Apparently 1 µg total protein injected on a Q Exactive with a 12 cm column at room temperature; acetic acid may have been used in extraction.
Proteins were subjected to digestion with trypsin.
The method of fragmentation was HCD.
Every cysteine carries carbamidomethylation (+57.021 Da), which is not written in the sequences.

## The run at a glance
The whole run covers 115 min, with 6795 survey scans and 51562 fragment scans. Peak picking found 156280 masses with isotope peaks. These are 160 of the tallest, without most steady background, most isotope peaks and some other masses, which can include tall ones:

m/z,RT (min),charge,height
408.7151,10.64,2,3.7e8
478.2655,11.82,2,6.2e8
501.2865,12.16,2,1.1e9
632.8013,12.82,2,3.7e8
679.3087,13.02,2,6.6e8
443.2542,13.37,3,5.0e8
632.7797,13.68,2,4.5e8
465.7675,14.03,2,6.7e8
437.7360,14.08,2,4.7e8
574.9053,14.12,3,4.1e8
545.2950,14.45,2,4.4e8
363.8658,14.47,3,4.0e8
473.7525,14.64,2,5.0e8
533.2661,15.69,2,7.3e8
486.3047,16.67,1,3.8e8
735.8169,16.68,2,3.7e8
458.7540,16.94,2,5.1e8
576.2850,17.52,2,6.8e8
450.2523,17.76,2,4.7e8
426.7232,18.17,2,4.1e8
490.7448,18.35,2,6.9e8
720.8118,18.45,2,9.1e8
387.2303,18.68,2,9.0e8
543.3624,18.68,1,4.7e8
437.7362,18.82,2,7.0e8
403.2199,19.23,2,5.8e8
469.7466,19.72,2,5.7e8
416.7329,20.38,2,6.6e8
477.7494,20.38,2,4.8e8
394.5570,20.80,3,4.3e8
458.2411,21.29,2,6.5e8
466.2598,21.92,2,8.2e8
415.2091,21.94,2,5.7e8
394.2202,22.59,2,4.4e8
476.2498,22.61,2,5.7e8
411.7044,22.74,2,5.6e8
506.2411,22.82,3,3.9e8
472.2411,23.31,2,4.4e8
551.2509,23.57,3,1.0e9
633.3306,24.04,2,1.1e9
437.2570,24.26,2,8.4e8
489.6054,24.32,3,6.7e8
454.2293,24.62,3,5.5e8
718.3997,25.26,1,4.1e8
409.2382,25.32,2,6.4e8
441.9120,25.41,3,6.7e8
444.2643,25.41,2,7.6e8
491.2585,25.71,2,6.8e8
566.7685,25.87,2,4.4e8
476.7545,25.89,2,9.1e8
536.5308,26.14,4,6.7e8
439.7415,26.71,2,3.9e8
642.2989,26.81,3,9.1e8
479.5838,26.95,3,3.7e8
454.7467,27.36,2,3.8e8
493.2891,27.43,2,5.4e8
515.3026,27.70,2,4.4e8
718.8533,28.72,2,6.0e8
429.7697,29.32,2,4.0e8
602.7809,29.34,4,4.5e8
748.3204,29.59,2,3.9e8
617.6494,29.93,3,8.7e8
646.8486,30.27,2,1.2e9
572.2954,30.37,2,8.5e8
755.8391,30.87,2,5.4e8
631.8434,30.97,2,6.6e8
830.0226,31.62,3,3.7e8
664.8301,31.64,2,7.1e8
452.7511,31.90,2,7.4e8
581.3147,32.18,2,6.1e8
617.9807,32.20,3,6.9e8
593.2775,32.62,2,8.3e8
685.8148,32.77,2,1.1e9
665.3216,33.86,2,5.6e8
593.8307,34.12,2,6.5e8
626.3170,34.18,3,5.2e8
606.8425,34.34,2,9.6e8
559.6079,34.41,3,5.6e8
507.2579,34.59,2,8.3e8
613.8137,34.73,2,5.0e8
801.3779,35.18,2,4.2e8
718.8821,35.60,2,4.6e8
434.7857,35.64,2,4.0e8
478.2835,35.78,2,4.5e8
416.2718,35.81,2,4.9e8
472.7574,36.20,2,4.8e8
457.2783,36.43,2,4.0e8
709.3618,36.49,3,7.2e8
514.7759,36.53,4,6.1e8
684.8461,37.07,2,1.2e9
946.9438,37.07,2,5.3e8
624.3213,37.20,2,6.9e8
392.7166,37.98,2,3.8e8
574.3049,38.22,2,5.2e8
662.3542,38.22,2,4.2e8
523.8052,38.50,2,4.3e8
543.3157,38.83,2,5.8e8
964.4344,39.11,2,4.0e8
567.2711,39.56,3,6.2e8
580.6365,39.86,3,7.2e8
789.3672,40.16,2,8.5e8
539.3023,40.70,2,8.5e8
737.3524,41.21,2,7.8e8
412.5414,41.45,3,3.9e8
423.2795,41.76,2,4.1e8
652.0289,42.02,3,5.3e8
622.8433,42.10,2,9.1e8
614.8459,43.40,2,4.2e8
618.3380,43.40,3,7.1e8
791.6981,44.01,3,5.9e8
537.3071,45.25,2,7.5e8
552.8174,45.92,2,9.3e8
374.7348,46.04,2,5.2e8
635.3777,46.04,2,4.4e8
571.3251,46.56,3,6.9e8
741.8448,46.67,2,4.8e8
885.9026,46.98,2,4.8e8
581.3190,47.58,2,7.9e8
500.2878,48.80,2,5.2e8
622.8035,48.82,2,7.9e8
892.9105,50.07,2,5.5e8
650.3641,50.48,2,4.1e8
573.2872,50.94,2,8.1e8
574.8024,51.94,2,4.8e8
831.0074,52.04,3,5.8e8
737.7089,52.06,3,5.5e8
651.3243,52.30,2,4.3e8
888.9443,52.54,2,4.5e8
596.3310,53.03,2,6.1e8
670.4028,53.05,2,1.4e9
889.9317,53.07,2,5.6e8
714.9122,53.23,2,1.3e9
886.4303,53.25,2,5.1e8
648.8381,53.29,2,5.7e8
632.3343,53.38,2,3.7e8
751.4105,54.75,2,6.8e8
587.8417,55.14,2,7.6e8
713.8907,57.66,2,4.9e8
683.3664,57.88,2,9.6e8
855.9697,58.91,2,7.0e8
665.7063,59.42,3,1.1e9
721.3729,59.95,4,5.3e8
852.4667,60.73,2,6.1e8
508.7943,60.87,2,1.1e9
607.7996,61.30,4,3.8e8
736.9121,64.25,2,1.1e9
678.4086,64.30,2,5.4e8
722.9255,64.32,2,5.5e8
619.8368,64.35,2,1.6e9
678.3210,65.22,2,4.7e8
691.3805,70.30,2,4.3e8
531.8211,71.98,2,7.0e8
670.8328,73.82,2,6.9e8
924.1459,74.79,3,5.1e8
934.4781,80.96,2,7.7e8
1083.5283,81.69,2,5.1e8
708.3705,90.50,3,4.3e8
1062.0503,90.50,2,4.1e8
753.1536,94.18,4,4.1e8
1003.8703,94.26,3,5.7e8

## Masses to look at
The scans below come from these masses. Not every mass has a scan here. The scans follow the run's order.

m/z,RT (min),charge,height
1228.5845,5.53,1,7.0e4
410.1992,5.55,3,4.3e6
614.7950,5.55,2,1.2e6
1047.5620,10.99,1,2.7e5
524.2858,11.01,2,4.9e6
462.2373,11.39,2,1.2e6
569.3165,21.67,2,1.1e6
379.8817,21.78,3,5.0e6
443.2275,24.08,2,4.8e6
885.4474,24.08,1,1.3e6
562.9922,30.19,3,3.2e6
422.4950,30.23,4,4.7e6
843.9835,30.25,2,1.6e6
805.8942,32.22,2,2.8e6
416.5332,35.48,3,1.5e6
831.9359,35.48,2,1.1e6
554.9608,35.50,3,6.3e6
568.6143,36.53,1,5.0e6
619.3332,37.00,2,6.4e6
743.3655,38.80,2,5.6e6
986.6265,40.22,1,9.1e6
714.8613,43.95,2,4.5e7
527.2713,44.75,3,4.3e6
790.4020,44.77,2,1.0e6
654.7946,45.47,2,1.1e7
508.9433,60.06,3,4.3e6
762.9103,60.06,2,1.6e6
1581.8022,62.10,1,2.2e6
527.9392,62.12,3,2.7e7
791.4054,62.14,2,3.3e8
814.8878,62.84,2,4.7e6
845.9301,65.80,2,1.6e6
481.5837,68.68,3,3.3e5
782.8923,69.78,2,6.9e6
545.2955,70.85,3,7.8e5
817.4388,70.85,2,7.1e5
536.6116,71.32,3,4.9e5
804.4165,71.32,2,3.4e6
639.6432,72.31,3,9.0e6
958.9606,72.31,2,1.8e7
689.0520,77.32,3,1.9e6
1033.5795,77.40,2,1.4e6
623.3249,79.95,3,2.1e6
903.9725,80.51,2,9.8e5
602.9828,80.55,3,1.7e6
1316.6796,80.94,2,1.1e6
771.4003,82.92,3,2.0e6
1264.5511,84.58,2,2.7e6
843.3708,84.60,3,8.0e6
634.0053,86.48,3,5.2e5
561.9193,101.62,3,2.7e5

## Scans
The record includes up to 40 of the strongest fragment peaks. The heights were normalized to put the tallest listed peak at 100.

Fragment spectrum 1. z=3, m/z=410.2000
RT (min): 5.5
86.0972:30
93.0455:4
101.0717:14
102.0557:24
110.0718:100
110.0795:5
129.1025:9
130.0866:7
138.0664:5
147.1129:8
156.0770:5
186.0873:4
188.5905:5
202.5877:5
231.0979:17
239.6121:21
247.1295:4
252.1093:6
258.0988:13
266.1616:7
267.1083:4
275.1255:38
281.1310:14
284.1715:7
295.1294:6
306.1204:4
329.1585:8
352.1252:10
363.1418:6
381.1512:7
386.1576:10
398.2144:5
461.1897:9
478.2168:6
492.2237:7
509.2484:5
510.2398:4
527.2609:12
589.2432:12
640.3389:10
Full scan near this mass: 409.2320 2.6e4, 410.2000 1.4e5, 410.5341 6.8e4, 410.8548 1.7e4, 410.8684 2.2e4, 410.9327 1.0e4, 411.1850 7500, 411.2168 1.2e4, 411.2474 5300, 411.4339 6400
Hits: {"HHEGQLENHK": 0.99}
Fragment matches: {"110.07": "immonium H", "275.13": "b2", "86.10": "immonium L/I", "102.06": "immonium E", "231.10": "b4 2+", "101.07": "immonium Q", "589.24": "b5", "527.26": "y4", "640.34": "y5", "386.16": "b3-H2O", "461.19": "b4", "129.10": "y1-H2O", "147.11": "y1", "130.09": "y1-NH3", "266.16": "y2-H2O", "381.15": "internal-ENH", "284.17": "y2", "252.11": "internal-NH", "295.13": "b5 2+", "363.14": "internal-ENH-H2O", "398.21": "y3", "509.25": "y4-H2O", "202.59": "b3 2+", "138.07": "b2 2+", "247.13": "a2", "186.09": "internal-GQ", "267.11": "internal-HE"}

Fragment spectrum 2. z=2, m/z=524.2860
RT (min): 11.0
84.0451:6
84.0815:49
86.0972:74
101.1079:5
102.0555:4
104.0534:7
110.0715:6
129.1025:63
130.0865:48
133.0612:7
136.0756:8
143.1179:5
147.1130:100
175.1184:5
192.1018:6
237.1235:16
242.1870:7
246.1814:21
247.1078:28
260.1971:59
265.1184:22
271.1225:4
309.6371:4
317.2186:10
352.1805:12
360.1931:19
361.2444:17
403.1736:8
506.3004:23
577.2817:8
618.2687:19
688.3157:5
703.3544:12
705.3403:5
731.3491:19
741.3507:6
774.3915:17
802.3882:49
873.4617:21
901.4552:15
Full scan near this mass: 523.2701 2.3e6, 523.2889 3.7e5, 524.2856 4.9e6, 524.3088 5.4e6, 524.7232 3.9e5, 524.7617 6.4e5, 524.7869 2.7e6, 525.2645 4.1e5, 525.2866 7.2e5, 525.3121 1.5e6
Hits: {"MRDQSIAVK": 0.99}
Fragment matches: {"147.11": "y1", "86.10": "immonium L/I", "129.10": "y1-H2O", "802.39": "b7", "84.08": "immonium K-NH3", "130.09": "y1-NH3", "873.46": "a8", "246.18": "y2", "731.35": "b6", "618.27": "b5", "774.39": "a7", "901.46": "b8", "703.35": "a6", "317.22": "y3", "403.17": "b3", "104.05": "immonium M", "84.05": "immonium Q-NH3", "101.11": "immonium K", "271.12": "b2-NH3", "309.64": "b5 2+"}

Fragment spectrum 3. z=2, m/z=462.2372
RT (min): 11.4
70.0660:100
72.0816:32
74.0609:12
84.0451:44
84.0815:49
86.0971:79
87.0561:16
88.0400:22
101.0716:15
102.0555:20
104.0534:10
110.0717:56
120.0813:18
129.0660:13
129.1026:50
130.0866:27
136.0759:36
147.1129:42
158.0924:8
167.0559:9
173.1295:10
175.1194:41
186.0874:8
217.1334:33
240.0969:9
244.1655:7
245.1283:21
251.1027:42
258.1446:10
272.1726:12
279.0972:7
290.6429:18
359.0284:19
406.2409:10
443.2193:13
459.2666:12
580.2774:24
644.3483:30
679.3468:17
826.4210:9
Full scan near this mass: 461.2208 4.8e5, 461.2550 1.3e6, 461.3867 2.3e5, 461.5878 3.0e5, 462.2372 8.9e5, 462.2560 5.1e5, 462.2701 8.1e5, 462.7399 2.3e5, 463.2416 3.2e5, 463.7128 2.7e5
Hits: {"PFVHMHR": 0.99}
Fragment matches: {"70.07": "immonium P", "110.07": "immonium H", "175.12": "y1", "217.13": "a2", "72.08": "immonium V", "580.28": "y4", "245.13": "b2", "120.08": "immonium F", "290.64": "y4 2+", "679.35": "y5", "443.22": "y3", "104.05": "immonium M", "826.42": "y6", "158.09": "y1-NH3"}

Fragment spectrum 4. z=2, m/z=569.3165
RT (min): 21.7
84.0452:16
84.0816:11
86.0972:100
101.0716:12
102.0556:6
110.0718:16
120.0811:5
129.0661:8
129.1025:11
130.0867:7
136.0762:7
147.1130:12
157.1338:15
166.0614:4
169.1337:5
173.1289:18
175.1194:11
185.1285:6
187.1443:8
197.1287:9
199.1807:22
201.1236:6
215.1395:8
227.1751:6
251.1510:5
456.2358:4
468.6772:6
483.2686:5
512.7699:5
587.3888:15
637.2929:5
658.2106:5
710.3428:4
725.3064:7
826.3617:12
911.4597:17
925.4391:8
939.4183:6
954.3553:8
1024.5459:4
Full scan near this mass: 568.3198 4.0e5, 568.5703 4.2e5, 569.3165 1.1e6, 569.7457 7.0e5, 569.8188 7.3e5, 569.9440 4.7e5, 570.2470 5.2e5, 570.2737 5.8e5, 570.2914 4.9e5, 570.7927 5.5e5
Hits: {"ILGELEHAQK": 0.90}
Fragment matches: {"86.10": "immonium L/I", "199.18": "a2", "911.46": "y8", "110.07": "immonium H", "84.05": "immonium E-H2O", "101.07": "immonium Q", "147.11": "y1", "84.08": "immonium K-NH3", "129.10": "y1-H2O", "130.09": "y1-NH3", "102.06": "immonium E", "227.18": "b2", "483.27": "y4", "512.77": "y9 2+", "456.24": "y8 2+", "1024.55": "y9"}

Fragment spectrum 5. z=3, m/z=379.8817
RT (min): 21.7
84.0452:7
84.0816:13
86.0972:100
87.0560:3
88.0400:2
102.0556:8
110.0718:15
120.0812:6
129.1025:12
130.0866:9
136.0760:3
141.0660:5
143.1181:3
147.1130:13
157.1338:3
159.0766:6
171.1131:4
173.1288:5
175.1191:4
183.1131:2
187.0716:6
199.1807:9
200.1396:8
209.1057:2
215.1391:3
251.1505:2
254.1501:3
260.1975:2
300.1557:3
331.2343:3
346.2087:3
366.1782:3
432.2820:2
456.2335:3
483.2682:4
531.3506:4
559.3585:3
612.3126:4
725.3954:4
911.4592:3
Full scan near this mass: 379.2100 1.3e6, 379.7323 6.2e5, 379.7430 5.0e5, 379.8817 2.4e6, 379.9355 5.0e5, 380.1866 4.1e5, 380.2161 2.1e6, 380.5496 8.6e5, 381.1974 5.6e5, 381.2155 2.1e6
The same neutral mass as scan 4, at another charge and at about the same time. Shared peaks include that scan's y1, y4, y8 and y8 2+.
Hits: {"ILGELEHAQK": 0.99}
Fragment matches: {"86.10": "immonium L/I", "110.07": "immonium H", "147.11": "y1", "84.08": "immonium K-NH3", "129.10": "y1-H2O", "130.09": "y1-NH3", "199.18": "a2", "102.06": "immonium E", "84.05": "immonium E-H2O", "159.08": "internal-GE-CO", "187.07": "internal-GE", "483.27": "y4", "725.40": "y6", "171.11": "internal-LG", "612.31": "y5", "911.46": "y8", "346.21": "y3", "456.23": "y8 2+", "300.16": "internal-LGE", "143.12": "internal-LG-CO", "209.11": "internal-HA"}

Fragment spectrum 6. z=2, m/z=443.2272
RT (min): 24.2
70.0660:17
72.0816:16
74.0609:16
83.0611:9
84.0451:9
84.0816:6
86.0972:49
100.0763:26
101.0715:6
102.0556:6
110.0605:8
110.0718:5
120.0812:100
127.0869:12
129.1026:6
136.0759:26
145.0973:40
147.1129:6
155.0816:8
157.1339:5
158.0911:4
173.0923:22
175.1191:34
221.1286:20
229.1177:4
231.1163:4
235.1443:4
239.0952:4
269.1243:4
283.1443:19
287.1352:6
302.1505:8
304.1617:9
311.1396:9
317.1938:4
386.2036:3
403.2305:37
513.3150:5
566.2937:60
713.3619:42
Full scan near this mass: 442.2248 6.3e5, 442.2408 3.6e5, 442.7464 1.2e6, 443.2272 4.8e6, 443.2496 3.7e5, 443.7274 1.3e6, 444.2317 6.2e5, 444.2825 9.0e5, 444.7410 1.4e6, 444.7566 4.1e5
Hits: {"ATFYVER": 0.99}
Fragment matches: {"120.08": "immonium F", "566.29": "y4", "713.36": "y5", "145.10": "a2", "403.23": "y3", "175.12": "y1", "136.08": "immonium Y", "173.09": "b2", "283.14": "internal-FY-CO", "74.06": "immonium T", "72.08": "immonium V", "304.16": "y2", "311.14": "internal-FY", "84.05": "immonium E-H2O", "155.08": "b2-H2O", "302.15": "b3-H2O", "102.06": "immonium E", "287.14": "y2-NH3", "229.12": "internal-VE", "158.09": "y1-NH3", "386.20": "y3-NH3"}

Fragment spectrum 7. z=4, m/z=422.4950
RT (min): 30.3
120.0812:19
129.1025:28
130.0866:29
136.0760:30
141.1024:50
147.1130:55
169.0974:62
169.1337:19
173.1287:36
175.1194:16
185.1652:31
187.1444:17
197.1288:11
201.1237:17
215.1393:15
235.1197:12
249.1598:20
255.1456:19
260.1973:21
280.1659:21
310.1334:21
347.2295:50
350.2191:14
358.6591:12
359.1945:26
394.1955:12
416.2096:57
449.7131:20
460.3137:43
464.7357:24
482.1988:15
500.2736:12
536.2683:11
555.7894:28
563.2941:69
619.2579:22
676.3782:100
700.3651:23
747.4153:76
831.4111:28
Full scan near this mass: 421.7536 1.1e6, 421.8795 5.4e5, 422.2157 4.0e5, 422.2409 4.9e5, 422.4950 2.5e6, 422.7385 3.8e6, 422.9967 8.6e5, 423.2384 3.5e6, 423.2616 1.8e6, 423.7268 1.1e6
Hits: {"LVHGATHDPVTVISIK": 0.90}
Fragment matches: {"416.21": "b8 2+", "147.11": "y1", "347.23": "y3", "460.31": "y4", "185.17": "a2", "130.09": "y1-NH3", "831.41": "b8", "555.79": "b11-H2O 2+", "129.10": "y1-H2O", "464.74": "b9 2+", "260.20": "y2", "350.22": "b3"}

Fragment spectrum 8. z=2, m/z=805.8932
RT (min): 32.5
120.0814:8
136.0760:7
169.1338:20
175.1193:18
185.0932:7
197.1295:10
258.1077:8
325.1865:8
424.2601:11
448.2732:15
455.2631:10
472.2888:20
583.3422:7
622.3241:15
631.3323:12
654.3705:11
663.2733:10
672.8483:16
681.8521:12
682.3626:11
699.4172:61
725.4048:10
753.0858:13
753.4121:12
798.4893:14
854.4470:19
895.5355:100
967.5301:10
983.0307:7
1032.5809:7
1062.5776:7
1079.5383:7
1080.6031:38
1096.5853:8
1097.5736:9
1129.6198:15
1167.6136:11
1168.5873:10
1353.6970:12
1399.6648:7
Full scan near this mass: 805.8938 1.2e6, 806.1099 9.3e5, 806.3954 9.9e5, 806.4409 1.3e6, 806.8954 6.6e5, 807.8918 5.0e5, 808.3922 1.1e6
Hits: {"EQGEAELEAAHTVAR": 0.99}
Fragment matches: {"854.45": "y8", "175.12": "y1", "1353.70": "y13", "654.37": "y6", "1167.61": "y11", "725.40": "y7", "967.53": "y9", "1096.59": "y10", "258.11": "b2", "583.34": "y5", "1079.54": "y10-NH3"}

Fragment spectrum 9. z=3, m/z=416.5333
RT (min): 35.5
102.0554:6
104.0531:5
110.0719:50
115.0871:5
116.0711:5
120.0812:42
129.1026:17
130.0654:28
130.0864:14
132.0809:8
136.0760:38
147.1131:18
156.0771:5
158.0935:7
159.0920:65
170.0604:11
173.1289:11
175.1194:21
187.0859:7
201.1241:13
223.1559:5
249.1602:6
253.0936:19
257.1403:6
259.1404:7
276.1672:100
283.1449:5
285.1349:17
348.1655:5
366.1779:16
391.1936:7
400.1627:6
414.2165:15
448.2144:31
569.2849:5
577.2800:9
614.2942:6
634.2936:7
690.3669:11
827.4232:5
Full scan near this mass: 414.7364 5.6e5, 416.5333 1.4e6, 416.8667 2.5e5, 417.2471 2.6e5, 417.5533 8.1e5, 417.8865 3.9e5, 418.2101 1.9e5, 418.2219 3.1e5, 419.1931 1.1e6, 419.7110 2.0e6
Hits: {"LDHFTWGDTR": 0.99}
Fragment matches: {"276.17": "y2", "159.09": "immonium W", "110.07": "immonium H", "120.08": "immonium F", "448.21": "y4", "175.12": "y1", "253.09": "internal-DH", "285.13": "internal-HF", "366.18": "b3", "201.12": "a2", "158.09": "y1-NH3", "634.29": "y5", "391.19": "y3", "259.14": "y2-NH3", "257.14": "internal-HF-CO", "400.16": "internal-DHF", "614.29": "b5", "348.17": "b3-H2O"}

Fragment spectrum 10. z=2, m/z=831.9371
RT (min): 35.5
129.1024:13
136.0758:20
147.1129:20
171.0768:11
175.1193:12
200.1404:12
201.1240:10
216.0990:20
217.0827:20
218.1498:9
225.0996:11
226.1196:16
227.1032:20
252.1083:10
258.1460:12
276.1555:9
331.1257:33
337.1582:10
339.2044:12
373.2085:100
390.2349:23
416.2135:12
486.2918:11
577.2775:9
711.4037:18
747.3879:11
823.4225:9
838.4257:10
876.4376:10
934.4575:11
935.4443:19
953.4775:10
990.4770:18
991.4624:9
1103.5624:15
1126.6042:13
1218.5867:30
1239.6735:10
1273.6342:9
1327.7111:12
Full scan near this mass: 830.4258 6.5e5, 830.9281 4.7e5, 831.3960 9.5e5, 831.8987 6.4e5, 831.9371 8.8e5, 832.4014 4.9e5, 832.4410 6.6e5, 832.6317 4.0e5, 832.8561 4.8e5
Hits: {"QAHSLGLMNPQIPEK": 0.99}
Fragment matches: {"373.21": "y3", "227.10": "internal-PE", "147.11": "y1", "935.44": "b9-NH3", "711.40": "y6", "226.12": "internal-PQ", "129.10": "y1-H2O", "258.15": "y2-H2O", "339.20": "internal-PQI", "486.29": "y4", "225.10": "internal-HS", "934.46": "b9-H2O", "838.43": "b8", "1239.67": "y11", "201.12": "internal-SL", "337.16": "b3", "823.42": "parent-NH3 2+", "1273.63": "b12-NH3", "276.16": "y2", "577.28": "b6-NH3"}
Looks chimeric with: TDNIDLNEEEVTAAK/2 at m/z 831.40, with b2 217.08, y2 218.15, b3 331.13, y4 390.23, y7 747.39, y9 990.48, y10 1103.56, y11 1218.59

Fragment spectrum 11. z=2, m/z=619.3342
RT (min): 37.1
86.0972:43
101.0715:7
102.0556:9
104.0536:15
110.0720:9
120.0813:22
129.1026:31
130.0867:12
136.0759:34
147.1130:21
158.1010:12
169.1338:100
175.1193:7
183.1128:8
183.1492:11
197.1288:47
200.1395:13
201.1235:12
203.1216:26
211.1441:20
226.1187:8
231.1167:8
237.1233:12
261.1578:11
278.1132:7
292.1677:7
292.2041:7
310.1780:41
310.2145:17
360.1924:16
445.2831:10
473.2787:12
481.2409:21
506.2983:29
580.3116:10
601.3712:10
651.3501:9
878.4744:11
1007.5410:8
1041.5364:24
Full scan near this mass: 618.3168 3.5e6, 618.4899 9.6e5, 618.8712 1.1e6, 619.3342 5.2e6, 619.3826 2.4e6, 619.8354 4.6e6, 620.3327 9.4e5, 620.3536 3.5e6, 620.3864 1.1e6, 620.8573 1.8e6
Hits: {"PVYGGLAVGYNK": 0.99}
Fragment matches: {"169.13": "a2", "197.13": "b2", "86.10": "immonium L/I", "136.08": "immonium Y", "129.10": "y1-H2O", "1041.54": "y10", "481.24": "y4", "147.11": "y1", "360.19": "b3", "130.09": "y1-NH3", "878.47": "y9", "261.16": "y2", "580.31": "y5", "651.35": "y6", "278.11": "internal-YN"}

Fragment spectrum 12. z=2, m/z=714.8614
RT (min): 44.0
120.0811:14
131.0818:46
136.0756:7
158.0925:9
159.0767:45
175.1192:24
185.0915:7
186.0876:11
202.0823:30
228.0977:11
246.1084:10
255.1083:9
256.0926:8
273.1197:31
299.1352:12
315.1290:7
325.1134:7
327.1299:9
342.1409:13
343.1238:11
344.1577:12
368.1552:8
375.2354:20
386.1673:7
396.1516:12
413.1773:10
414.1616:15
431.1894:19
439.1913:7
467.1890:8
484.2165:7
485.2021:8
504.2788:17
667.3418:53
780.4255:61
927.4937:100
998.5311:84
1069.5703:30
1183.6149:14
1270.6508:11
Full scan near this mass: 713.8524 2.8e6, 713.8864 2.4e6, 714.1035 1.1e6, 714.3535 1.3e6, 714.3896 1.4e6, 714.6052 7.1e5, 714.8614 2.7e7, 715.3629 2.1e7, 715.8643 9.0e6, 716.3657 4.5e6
Hits: {"SASNAAFLYETVR": 0.99}
Fragment matches: {"927.49": "y7", "998.53": "y8", "780.43": "y6", "667.34": "y5", "131.08": "a2", "159.08": "b2", "273.12": "internal-ASN", "1069.57": "y9", "202.08": "internal-SN", "175.12": "y1", "375.24": "y3", "431.19": "b5", "504.28": "y4", "414.16": "b5-NH3", "1183.61": "y10", "120.08": "immonium F", "342.14": "b4-H2O", "344.16": "internal-ASNA", "186.09": "internal-NA", "1270.65": "y11", "228.10": "b3-H2O", "343.12": "b4-NH3", "413.18": "b5-H2O", "246.11": "b3", "158.09": "y1-NH3", "255.11": "internal-ASN-H2O", "485.20": "b6-NH3", "136.08": "immonium Y", "484.22": "b6-H2O"}

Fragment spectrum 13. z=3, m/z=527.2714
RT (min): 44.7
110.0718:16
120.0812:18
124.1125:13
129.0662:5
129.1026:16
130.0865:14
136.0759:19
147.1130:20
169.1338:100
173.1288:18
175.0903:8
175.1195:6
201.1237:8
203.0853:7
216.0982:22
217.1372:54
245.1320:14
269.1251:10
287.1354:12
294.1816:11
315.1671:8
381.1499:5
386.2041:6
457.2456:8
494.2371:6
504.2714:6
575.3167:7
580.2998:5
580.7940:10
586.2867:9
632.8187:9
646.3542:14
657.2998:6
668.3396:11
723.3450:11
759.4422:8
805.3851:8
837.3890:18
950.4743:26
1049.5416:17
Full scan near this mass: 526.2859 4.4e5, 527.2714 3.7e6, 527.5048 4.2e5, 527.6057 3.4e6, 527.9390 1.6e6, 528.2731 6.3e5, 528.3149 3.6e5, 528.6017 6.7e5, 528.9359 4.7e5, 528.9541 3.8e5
Hits: {"LMASQVLNHEYFK": 0.99}
Fragment matches: {"217.14": "a2", "950.47": "y7", "216.10": "internal-SQ", "147.11": "y1", "136.08": "immonium Y", "120.08": "immonium F", "837.39": "y6", "1049.54": "y8", "129.10": "y1-H2O", "110.07": "immonium H", "245.13": "b2", "130.09": "y1-NH3", "287.14": "internal-ASQ", "294.18": "y2", "668.34": "y11 2+", "723.35": "y5", "269.13": "internal-ASQ-H2O", "580.79": "y9-NH3 2+", "632.82": "y10 2+", "586.29": "y4", "457.25": "y3", "315.17": "internal-SQV", "175.09": "internal-MA-CO", "203.09": "internal-MA", "386.20": "internal-ASQV", "494.24": "internal-LNHE", "381.15": "internal-NHE", "580.30": "y9-H2O 2+"}

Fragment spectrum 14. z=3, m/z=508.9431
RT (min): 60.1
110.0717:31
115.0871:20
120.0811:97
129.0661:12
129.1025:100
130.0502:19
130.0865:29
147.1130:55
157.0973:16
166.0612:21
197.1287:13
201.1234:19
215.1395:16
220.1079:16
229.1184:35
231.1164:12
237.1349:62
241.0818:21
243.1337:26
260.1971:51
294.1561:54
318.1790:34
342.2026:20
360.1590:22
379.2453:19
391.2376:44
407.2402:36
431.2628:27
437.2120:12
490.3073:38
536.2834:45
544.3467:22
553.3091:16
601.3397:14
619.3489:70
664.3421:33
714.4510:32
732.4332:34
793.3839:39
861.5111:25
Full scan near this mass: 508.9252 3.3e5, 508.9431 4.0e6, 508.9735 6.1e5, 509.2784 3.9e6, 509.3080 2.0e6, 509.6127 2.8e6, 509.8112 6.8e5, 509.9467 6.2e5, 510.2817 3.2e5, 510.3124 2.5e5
Hits: {"VHGLEQEIEVMLK": 0.99}
Fragment matches: {"129.10": "y1-H2O", "619.35": "y5", "237.13": "b2", "147.11": "y1", "294.16": "b3", "260.20": "y2", "536.28": "b5", "391.24": "y3", "793.38": "b7", "490.31": "y4", "407.24": "b4", "229.12": "internal-EV", "732.43": "y6", "664.34": "b6", "110.07": "immonium H", "130.09": "y1-NH3", "243.13": "internal-LE", "360.16": "internal-EVM", "342.20": "internal-IEV", "201.12": "internal-EV-CO", "379.25": "a4", "215.14": "internal-LE-CO", "601.34": "y5-H2O", "231.12": "internal-VM", "437.21": "internal-HGLE"}

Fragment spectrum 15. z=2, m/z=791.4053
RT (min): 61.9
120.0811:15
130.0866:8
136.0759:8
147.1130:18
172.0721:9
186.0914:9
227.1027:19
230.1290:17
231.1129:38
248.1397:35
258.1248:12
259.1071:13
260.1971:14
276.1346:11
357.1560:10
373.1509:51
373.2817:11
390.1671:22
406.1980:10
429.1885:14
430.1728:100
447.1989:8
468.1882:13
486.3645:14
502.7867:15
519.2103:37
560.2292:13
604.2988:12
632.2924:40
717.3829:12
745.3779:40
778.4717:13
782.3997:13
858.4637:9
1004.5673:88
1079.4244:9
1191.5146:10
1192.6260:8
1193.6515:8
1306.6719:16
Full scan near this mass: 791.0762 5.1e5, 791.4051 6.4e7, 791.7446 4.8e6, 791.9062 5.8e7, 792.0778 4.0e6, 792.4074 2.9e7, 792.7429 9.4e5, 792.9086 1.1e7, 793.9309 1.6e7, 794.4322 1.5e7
Hits: {"QFNGMPEYELLIK": 0.99}
Fragment matches: {"430.17": "b4-NH3", "1004.57": "y8", "373.15": "b3-NH3", "632.29": "internal-PEYEL", "745.38": "internal-PEYELL", "519.21": "internal-PEYE", "248.14": "a2", "390.17": "internal-PEY", "227.10": "internal-PE", "147.11": "y1", "1306.67": "y11", "120.08": "immonium F", "502.79": "y8 2+", "486.36": "y4", "429.19": "b4-H2O", "260.20": "y2", "778.47": "y6", "560.23": "b5-H2O", "782.40": "parent-H2O 2+", "259.11": "b2-NH3", "258.12": "b2-H2O", "276.13": "b2", "373.28": "y3", "1191.51": "b10-H2O", "406.20": "internal-YEL", "172.07": "internal-NG", "1079.42": "b9-NH3", "130.09": "y1-NH3", "1192.63": "y10", "136.08": "immonium Y", "447.20": "b4"}

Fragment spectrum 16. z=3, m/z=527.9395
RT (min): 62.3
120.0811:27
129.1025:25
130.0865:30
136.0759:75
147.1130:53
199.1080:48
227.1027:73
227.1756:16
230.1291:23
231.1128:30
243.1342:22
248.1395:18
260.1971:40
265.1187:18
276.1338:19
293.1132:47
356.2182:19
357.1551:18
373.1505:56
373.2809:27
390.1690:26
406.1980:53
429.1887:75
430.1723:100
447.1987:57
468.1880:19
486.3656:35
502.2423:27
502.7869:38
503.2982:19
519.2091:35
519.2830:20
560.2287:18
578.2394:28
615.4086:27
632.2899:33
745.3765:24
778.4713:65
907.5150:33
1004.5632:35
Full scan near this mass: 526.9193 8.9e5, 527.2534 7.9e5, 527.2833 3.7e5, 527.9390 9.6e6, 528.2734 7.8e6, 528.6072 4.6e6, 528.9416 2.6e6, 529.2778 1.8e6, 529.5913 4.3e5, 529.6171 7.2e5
Same neutral mass as scan 15, in a different charge state and at about the same time. Shared peaks include scan 15's b4, y1, y2, y3, y4, y6, y8 and y8 2+.
Hits: {"QFNGMPEYELLIK": 0.99}
Fragment matches: {"430.17": "b4-NH3", "136.08": "immonium Y", "429.19": "b4-H2O", "227.10": "internal-PE", "778.47": "y6", "447.20": "b4", "373.15": "b3-NH3", "147.11": "y1", "406.20": "internal-YEL", "199.11": "internal-PE-CO", "293.11": "internal-EY", "260.20": "y2", "502.79": "y8 2+", "486.37": "y4", "1004.56": "y8", "519.21": "internal-PEYE", "907.52": "y7", "632.29": "internal-PEYEL", "130.09": "y1-NH3", "578.24": "b5", "373.28": "y3", "615.41": "y5", "120.08": "immonium F", "390.17": "internal-PEY", "129.10": "y1-H2O", "745.38": "internal-PEYELL", "243.13": "internal-EL", "519.28": "internal-YELL", "276.13": "b2", "356.22": "internal-ELL", "265.12": "internal-EY-CO", "560.23": "b5-H2O", "248.14": "a2", "227.18": "internal-LL"}

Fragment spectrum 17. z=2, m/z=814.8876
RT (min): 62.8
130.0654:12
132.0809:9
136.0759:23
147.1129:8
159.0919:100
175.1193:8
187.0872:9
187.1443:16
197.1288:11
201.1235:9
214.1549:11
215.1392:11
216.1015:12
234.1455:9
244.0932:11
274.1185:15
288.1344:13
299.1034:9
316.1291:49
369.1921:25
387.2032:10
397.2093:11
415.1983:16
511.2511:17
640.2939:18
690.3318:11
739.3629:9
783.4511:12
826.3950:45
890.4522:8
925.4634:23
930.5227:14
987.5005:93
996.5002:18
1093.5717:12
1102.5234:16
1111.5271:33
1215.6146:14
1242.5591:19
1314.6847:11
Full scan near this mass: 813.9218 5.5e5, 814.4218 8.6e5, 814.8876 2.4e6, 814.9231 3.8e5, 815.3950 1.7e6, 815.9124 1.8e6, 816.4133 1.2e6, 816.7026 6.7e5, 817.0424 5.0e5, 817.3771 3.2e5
Hits: {"LSWMDAVSVENYSK": 0.99}
Fragment matches: {"159.09": "immonium W", "826.40": "y7", "1111.53": "y10", "369.19": "b3-H2O", "925.46": "y8", "136.08": "immonium Y", "1242.56": "y11", "996.50": "y9", "640.29": "y5", "511.25": "y4", "274.12": "internal-SW", "244.09": "internal-EN", "397.21": "y3", "387.20": "b3", "739.36": "y6", "201.12": "b2", "234.15": "y2", "147.11": "y1"}
Looks chimeric with: WEVLDPSISWQNR/2 at m/z 815.41, with y1 175.12, b2 316.13, b3 415.20, y5 690.33, y7 890.45, y8 987.50, y9 1102.52, y10 1215.61, y11 1314.68

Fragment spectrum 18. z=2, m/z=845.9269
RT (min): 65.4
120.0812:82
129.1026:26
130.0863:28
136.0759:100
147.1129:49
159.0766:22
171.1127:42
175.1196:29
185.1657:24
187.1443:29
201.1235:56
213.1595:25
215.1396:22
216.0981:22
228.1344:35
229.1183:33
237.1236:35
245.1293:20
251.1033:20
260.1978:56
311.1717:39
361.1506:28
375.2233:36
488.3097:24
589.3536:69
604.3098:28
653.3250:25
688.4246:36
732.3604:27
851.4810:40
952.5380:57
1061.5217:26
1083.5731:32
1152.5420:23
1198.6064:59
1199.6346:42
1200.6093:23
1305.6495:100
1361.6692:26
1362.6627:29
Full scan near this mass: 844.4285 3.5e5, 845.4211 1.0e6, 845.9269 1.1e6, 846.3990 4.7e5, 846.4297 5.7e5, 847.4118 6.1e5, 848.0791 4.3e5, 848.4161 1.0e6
Hits: no reliable match
Several fragments fit a peptide of similar m/z: IGGTYDMTYVTLDIK/2 at m/z 845.43, with y1 147.11, b2 171.11, b3 228.13, y2 260.20, y3 375.22, y4 488.31, y5 589.35, y6 688.42, y8 952.54, y9 1083.57, y10 1198.61, y11 1361.67

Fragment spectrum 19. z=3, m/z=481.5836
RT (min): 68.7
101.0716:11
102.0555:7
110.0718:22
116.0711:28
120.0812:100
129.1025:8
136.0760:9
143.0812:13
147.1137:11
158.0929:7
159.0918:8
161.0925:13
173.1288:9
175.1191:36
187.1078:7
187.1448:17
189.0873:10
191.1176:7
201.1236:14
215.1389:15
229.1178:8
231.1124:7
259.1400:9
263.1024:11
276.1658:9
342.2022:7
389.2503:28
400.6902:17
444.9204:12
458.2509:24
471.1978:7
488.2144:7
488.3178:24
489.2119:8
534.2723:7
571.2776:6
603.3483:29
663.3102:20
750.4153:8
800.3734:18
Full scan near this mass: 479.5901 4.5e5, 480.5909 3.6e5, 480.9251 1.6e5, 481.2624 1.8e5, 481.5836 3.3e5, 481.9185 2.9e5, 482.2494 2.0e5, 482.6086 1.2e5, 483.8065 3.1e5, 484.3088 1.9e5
Hits: {"STLDIIHEMIDR": 0.99}
Fragment matches: {"175.12": "y1", "110.07": "immonium H", "663.31": "y5", "800.37": "y6", "400.69": "y6 2+", "161.09": "a2", "189.09": "b2", "102.06": "immonium E", "158.09": "y1-NH3", "342.20": "internal-LDI", "534.27": "y4"}

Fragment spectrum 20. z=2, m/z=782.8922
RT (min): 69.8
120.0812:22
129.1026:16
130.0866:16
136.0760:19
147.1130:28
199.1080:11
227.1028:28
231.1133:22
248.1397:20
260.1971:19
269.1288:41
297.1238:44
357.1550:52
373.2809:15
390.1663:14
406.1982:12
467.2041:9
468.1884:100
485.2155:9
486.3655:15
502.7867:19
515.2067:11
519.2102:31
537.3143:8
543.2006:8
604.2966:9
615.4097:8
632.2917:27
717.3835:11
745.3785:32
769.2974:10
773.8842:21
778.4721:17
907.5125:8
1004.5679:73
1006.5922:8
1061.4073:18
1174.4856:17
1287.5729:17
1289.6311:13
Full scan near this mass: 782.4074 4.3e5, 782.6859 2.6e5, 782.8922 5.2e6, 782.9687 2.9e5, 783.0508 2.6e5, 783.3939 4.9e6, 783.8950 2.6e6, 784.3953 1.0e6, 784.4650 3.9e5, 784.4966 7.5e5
Against scan 15, this peptide measures about 17.03 Da lighter. Recurring here: scan 15's y1, y2, y3, y4, y6, y8 and y8 2+.
Hits: {"[Gln->pyro-Glu]-QFNGMPEYELLIK": 0.99}
Fragment matches: {"1004.57": "y8", "745.38": "internal-PEYELL", "519.21": "internal-PEYE", "227.10": "internal-PE", "147.11": "y1", "632.29": "internal-PEYEL", "120.08": "immonium F", "231.11": "a2", "773.88": "parent-H2O 2+", "502.79": "y8 2+", "136.08": "immonium Y", "260.20": "y2", "1061.41": "b9-H2O", "778.47": "y6", "1287.57": "b11-H2O", "1174.49": "b10-H2O", "129.10": "y1-H2O", "130.09": "y1-NH3", "486.37": "y4", "373.28": "y3", "390.17": "internal-PEY", "406.20": "internal-YEL", "199.11": "internal-PE-CO", "769.30": "b7-H2O", "907.51": "y7", "615.41": "y5", "543.20": "b5-H2O"}

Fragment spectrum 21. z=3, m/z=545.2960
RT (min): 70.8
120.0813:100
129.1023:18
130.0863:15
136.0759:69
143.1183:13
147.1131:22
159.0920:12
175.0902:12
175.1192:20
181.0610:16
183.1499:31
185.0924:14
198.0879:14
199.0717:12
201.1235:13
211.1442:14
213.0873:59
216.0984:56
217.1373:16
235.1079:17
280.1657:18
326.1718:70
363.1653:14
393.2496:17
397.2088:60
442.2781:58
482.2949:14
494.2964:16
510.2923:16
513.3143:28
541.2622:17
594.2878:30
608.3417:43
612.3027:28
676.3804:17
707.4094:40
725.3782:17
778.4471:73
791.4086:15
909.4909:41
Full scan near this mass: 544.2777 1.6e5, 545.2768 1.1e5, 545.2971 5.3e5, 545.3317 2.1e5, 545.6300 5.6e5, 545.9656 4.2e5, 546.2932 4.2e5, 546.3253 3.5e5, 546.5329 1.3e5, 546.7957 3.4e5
Hits: {"SQPDLAIMAVNTFVK": 0.99}
Fragment matches: {"120.08": "immonium F", "778.45": "y7", "326.17": "internal-PDL", "397.21": "internal-PDLA", "213.09": "internal-PD", "216.10": "b2", "608.34": "y5", "909.49": "y8", "707.41": "y6", "594.29": "b6-H2O", "612.30": "b6", "147.11": "y1", "129.10": "y1-H2O", "393.25": "y3", "541.26": "b5", "725.38": "b7", "494.30": "y4", "510.29": "internal-PDLAI", "130.09": "y1-NH3", "185.09": "internal-PD-CO", "198.09": "b2-H2O", "363.17": "internal-NTF", "199.07": "b2-NH3"}

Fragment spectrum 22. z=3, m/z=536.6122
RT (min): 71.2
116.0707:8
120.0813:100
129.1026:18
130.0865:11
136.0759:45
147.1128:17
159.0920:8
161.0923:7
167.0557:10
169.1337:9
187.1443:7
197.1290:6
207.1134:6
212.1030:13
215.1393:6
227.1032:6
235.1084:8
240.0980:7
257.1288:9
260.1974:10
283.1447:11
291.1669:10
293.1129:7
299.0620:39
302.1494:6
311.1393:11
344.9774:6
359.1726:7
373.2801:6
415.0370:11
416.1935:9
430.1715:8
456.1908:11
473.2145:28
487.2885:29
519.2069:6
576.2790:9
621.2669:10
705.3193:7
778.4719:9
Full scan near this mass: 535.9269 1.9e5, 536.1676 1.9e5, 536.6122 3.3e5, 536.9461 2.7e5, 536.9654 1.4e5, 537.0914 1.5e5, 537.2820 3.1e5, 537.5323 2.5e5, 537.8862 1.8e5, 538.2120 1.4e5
Relative to scan 16, the neutral mass is about 26.02 Da heavier. The peaks in common include that scan's y1, y2, y3 and y6. Moved by the same mass: that scan's b2 to 302.15, b4 to 473.21.
Hits: {"[Delta:H(2)C(2)]-QFNGMPEYELLIK": 0.90}
Fragment matches: {"120.08": "immonium F", "136.08": "immonium Y", "473.21": "b4", "129.10": "y1-H2O", "147.11": "y1", "130.09": "y1-NH3", "456.19": "b4-NH3", "260.20": "y2", "778.47": "y6", "416.19": "b3", "293.11": "internal-EY", "187.14": "y3 2+", "519.21": "internal-PEYE", "373.28": "y3", "227.10": "internal-PE", "302.15": "b2"}

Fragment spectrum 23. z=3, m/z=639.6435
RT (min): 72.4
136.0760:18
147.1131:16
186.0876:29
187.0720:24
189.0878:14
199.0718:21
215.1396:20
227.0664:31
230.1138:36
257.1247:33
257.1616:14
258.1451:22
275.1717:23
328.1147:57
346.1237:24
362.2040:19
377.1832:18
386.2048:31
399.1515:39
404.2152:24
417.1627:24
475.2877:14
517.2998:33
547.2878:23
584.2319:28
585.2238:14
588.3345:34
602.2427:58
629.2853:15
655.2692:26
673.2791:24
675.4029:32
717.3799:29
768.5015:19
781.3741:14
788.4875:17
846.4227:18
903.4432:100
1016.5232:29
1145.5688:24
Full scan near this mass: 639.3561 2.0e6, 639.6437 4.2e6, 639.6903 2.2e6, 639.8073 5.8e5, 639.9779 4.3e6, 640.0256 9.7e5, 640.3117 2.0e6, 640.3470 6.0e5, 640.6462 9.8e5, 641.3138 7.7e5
Hits: {"[Acetyl]-SDTANAAVEIGEEALEQK": 0.99}
Fragment matches: {"903.44": "y8", "602.24": "b6", "328.11": "b3-H2O", "399.15": "b4-H2O", "588.33": "y5", "517.30": "y4", "257.12": "internal-ANA", "386.20": "y3-H2O", "227.07": "b2-H2O", "717.38": "y6", "186.09": "internal-AN", "1016.52": "y9", "584.23": "b6-H2O", "655.27": "b7-H2O", "1145.57": "y10", "346.12": "b3", "404.22": "y3", "673.28": "b7", "187.07": "internal-GE", "417.16": "b4", "275.17": "y2", "258.15": "y2-NH3", "846.42": "y7", "147.11": "y1", "257.16": "y2-H2O"}
Looks chimeric with: TQFVAPLQNEISLLTNK/3 at m/z 639.36, with b2 230.11, y3 362.20, b3 377.18, y4 475.29, b5 547.29, y6 675.40, y7 788.49

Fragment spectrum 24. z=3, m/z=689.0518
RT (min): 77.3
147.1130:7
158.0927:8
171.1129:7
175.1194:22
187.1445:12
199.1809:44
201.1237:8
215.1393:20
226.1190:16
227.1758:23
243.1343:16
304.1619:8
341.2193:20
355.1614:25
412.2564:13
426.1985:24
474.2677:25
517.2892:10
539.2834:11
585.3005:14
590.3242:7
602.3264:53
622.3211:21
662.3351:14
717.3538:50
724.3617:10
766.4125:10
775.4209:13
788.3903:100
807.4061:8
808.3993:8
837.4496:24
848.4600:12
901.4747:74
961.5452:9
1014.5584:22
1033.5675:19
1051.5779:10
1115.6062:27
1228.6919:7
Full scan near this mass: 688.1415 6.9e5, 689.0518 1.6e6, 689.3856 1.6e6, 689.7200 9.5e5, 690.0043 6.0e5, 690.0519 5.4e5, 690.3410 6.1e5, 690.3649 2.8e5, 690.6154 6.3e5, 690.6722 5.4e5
Hits: {"LINAPQEALTILADQGLER": 0.99}
Fragment matches: {"788.39": "y7", "901.47": "y8", "602.33": "y5", "717.35": "y6", "199.18": "a2", "1115.61": "y10", "474.27": "y4", "355.16": "internal-PQE", "837.45": "b8", "426.20": "internal-APQE", "227.18": "b2", "175.12": "y1", "1014.56": "y9", "341.22": "b3", "215.14": "internal-LT", "1033.57": "b10-H2O", "226.12": "internal-PQ", "243.13": "internal-LE", "585.30": "y5-NH3", "412.26": "b4", "187.14": "internal-LT-CO", "539.28": "internal-PQEAL", "766.41": "b7", "1051.58": "b10", "304.16": "y2", "158.09": "y1-NH3", "171.11": "internal-GL", "1228.69": "y11"}

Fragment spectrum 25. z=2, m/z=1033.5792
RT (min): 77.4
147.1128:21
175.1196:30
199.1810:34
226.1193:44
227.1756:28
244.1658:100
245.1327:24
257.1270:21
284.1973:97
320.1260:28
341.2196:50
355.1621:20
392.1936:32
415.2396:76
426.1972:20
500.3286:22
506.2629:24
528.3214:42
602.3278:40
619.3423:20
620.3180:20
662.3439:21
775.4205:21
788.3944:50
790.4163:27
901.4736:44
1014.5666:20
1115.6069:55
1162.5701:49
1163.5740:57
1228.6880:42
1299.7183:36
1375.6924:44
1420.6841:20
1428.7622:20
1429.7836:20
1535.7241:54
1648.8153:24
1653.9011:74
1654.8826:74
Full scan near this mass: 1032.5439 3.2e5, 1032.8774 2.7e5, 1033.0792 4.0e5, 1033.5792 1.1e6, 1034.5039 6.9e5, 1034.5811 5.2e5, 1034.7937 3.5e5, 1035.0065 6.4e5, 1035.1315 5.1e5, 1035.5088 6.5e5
Hits: {"LINAPQEALTILADQGLER with an M+1 precursor": 0.90}
Fragment matches: {"1653.90": "y15", "1115.61": "y10", "788.39": "y7", "341.22": "b3", "901.47": "y8", "1228.69": "y11", "602.33": "y5", "1299.72": "y12", "199.18": "a2", "175.12": "y1", "227.18": "b2", "426.20": "internal-APQE", "1428.76": "y13", "355.16": "internal-PQE", "1014.57": "y9"}

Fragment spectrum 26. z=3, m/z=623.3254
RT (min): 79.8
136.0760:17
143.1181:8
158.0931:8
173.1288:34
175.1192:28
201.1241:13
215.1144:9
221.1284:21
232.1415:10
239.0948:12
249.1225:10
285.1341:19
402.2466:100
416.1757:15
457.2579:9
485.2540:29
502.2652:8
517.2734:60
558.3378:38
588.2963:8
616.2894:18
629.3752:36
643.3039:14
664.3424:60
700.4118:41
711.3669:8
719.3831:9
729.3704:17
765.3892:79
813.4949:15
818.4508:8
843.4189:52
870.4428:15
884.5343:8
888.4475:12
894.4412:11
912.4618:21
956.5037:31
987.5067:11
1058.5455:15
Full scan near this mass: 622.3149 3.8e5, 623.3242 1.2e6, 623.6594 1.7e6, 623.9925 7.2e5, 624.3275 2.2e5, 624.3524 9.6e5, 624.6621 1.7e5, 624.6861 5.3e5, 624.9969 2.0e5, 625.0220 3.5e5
Hits: {"TVFHMLNLFTFDGIGR": 0.99}
Fragment matches: {"402.25": "y4", "765.39": "y7", "517.27": "y5", "664.34": "y6", "843.42": "b7", "173.13": "a2", "956.50": "b8", "485.25": "b4", "175.12": "y1", "221.13": "internal-FT-CO", "912.46": "y8", "285.13": "internal-FH", "616.29": "b5", "729.37": "b6", "416.18": "internal-FHM", "201.12": "b2", "894.44": "y8-H2O", "249.12": "internal-FT", "232.14": "y2", "457.26": "a4", "215.11": "y2-NH3", "588.30": "a5", "711.37": "b6-H2O", "158.09": "y1-NH3"}

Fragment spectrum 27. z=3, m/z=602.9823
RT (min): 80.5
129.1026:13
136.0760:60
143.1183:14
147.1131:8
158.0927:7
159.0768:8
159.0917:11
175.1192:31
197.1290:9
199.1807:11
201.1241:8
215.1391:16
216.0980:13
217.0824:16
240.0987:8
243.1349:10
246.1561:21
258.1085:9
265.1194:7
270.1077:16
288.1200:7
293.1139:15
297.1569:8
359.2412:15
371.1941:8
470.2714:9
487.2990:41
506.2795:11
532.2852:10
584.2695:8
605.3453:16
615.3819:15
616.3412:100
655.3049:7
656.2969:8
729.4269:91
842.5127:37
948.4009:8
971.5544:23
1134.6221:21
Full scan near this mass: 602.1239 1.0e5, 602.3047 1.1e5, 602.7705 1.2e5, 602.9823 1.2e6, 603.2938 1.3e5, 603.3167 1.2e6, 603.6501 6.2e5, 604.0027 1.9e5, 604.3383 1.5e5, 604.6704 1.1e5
Hits: {"ASEVNTAYEIIEQLAR": 0.99}
Fragment matches: {"616.34": "y5", "729.43": "y6", "136.08": "immonium Y", "487.30": "y4", "842.51": "y7", "175.12": "y1", "971.55": "y8", "1134.62": "y9", "246.16": "y2", "217.08": "internal-SE", "215.14": "internal-EI-CO", "270.11": "b3-H2O", "293.11": "internal-YE", "359.24": "y3", "216.10": "internal-NT", "243.13": "internal-EI", "470.27": "y4-NH3", "258.11": "internal-EQ", "584.27": "b6-H2O", "371.19": "internal-IEQ", "656.30": "b7-NH3", "159.08": "b2", "240.10": "internal-EQ-H2O", "948.40": "b9-NH3", "158.09": "y1-NH3", "288.12": "b3", "655.30": "b7-H2O", "265.12": "internal-YE-CO"}

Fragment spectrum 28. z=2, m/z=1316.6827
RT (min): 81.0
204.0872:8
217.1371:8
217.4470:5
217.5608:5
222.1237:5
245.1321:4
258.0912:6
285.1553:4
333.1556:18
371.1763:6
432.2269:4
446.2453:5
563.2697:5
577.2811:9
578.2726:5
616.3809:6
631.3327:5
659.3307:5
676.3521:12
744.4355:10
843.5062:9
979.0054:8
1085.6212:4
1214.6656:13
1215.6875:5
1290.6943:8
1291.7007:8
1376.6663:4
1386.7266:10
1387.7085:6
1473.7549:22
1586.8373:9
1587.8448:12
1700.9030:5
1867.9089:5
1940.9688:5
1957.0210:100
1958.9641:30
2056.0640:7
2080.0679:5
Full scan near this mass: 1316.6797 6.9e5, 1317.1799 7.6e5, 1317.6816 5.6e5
Hits: {"MIFGQVPCLLSGDEEIVQSGAIIR": 0.90}
Fragment matches: {"1957.02": "y18", "1473.75": "y14", "333.16": "internal-FGQ", "1214.67": "y11", "1587.84": "y15 iso1", "676.35": "b6", "744.44": "y7", "1386.73": "y13", "577.28": "b5", "1586.84": "y15", "843.51": "y8", "979.01": "y18 2+", "217.14": "a2", "2056.06": "y19", "371.18": "internal-PCL", "258.09": "internal-PC", "616.38": "y6", "659.33": "b6-NH3", "432.23": "internal-FGQV", "245.13": "b2", "1085.62": "y10", "285.16": "internal-GQV"}

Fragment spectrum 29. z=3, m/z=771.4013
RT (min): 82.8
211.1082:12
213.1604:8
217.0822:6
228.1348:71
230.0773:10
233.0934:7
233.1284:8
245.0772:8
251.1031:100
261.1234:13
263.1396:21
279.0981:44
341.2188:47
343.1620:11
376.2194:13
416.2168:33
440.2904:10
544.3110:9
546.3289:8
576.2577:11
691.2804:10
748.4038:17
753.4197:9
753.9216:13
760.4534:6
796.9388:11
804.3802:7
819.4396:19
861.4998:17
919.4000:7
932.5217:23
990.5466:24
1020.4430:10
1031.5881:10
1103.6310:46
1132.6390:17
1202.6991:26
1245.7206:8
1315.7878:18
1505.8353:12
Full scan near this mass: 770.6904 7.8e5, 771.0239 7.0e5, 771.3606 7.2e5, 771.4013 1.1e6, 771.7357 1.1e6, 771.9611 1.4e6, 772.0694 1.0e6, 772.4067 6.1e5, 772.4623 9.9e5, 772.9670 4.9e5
Hits: {"DYLNDVSPYLTVLAGFKPGDK": 0.99}
Fragment matches: {"251.10": "a2", "279.10": "b2", "416.22": "y4", "932.52": "y9", "819.44": "y8", "748.40": "y7", "1132.64": "y11", "753.92": "y14 2+ iso1", "261.12": "internal-PY", "1505.84": "y14", "796.94": "y15 2+", "343.16": "internal-LND", "1031.59": "y10", "230.08": "internal-ND", "753.42": "y14 2+", "544.31": "y5", "1245.72": "y12", "233.13": "internal-PY-CO", "213.16": "internal-VL"}
Looks chimeric with: VQLVIETTLAVAGTK/2 at m/z 771.96, with b2 228.13, b3 341.22, y4 376.22, b4 440.29, y6 546.33, y8 760.45, y9 861.50, y10 990.55, y11 1103.63, y12 1202.70, y13 1315.79

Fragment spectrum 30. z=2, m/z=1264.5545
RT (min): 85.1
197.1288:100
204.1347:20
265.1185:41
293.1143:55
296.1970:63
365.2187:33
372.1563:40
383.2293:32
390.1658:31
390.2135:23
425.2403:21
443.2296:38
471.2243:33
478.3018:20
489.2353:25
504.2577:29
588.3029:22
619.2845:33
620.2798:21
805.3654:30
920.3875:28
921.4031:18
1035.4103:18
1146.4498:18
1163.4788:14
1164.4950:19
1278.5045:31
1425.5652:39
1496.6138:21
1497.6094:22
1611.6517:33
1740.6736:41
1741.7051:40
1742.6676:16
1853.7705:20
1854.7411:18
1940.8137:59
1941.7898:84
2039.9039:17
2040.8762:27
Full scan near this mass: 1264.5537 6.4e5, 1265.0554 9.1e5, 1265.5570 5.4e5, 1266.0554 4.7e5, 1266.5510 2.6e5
Hits: {"EYPVVSIEDAFDQDDWDNWGK": 0.99}
Fragment matches: {"197.13": "internal-PV", "296.20": "internal-PVV", "1940.81": "y16", "293.11": "b2", "1740.67": "y14", "265.12": "a2", "372.16": "b3-H2O", "1425.57": "y11", "1611.65": "y13", "471.22": "b4-H2O", "619.28": "y5", "383.23": "internal-PVVS", "390.17": "b3", "1278.50": "y10", "805.37": "y6", "504.26": "y4", "920.39": "y7", "489.24": "b4", "390.21": "y3", "588.30": "b5", "1497.61": "y12 iso1", "1496.61": "y12", "1853.77": "y15", "204.13": "y2", "1146.45": "y9-NH3", "1035.41": "y8", "1163.48": "y9"}

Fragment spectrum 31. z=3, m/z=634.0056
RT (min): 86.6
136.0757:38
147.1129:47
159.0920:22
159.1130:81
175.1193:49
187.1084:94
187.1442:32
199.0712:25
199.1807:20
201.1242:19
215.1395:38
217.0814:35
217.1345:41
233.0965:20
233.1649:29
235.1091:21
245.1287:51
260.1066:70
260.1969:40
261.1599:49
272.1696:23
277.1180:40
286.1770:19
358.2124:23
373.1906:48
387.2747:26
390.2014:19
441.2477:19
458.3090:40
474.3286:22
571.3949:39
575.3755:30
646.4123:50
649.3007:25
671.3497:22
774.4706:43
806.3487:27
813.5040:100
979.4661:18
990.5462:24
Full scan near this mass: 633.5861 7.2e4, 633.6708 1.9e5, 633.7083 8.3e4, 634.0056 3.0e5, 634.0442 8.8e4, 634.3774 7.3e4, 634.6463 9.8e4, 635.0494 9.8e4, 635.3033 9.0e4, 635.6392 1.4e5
Hits: {"MQLFEIFSEQATTLIK with an M+1 precursor": 0.99}
Fragment matches: {"260.11": "b2", "646.41": "y6", "373.19": "b3", "147.11": "y1", "774.47": "y7", "260.20": "y2", "187.14": "y3 2+", "575.38": "y5", "649.30": "b5", "990.55": "y9", "474.33": "y4", "390.20": "internal-LFE", "979.47": "b8-NH3"}

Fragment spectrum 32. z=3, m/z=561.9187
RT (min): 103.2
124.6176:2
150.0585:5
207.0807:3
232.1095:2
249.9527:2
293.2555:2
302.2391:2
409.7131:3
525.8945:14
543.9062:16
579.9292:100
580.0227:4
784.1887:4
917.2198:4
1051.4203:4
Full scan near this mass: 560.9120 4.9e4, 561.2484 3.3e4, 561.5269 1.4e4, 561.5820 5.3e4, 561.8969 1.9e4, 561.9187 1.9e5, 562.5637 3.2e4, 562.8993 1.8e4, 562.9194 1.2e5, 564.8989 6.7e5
Hits: {"MEITETCGEAEWVK with an M+1 precursor": 0.45}
Fragment matches: {"1051.42": "b9", "409.71": "y7 2+"}

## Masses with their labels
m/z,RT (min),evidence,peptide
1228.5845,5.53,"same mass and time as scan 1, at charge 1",HHEGQLENHK
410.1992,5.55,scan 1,HHEGQLENHK
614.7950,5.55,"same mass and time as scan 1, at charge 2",HHEGQLENHK
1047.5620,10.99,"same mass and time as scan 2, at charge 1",MRDQSIAVK
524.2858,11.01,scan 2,MRDQSIAVK
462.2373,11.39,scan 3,PFVHMHR
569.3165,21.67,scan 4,ILGELEHAQK
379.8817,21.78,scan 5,ILGELEHAQK
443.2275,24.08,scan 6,ATFYVER
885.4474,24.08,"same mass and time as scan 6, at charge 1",ATFYVER
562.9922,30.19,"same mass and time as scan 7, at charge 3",LVHGATHDPVTVISIK
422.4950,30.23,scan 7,LVHGATHDPVTVISIK
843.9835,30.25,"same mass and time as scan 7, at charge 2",LVHGATHDPVTVISIK
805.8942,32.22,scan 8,EQGEAELEAAHTVAR
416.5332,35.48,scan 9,LDHFTWGDTR
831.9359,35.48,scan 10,QAHSLGLMNPQIPEK
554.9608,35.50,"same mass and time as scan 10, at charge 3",QAHSLGLMNPQIPEK
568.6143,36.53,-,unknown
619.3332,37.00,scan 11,PVYGGLAVGYNK
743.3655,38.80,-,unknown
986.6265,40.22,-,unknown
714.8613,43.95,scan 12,SASNAAFLYETVR
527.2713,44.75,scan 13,LMASQVLNHEYFK
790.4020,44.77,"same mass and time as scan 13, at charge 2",LMASQVLNHEYFK
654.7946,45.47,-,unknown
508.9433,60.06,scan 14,VHGLEQEIEVMLK
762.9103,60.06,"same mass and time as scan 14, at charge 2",VHGLEQEIEVMLK
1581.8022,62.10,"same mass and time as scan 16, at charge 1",QFNGMPEYELLIK
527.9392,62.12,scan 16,QFNGMPEYELLIK
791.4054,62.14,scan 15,QFNGMPEYELLIK
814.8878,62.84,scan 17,LSWMDAVSVENYSK
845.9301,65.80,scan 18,unknown
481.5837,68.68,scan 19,STLDIIHEMIDR
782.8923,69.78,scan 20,[Gln->pyro-Glu]-QFNGMPEYELLIK
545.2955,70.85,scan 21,SQPDLAIMAVNTFVK
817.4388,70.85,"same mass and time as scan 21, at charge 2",SQPDLAIMAVNTFVK
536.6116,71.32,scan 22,[Delta:H(2)C(2)]-QFNGMPEYELLIK
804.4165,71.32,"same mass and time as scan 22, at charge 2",[Delta:H(2)C(2)]-QFNGMPEYELLIK
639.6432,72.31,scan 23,[Acetyl]-SDTANAAVEIGEEALEQK
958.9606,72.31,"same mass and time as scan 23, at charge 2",[Acetyl]-SDTANAAVEIGEEALEQK
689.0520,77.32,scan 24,LINAPQEALTILADQGLER
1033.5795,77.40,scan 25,LINAPQEALTILADQGLER with an M+1 precursor
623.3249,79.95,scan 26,TVFHMLNLFTFDGIGR
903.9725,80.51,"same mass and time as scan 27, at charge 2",ASEVNTAYEIIEQLAR
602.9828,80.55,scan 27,ASEVNTAYEIIEQLAR
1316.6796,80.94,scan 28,MIFGQVPCLLSGDEEIVQSGAIIR
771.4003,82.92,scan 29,DYLNDVSPYLTVLAGFKPGDK
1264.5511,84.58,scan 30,EYPVVSIEDAFDQDDWDNWGK
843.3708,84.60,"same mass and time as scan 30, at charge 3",EYPVVSIEDAFDQDDWDNWGK
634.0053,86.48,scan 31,MQLFEIFSEQATTLIK with an M+1 precursor
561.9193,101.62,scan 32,MEITETCGEAEWVK with an M+1 precursor (only a guess)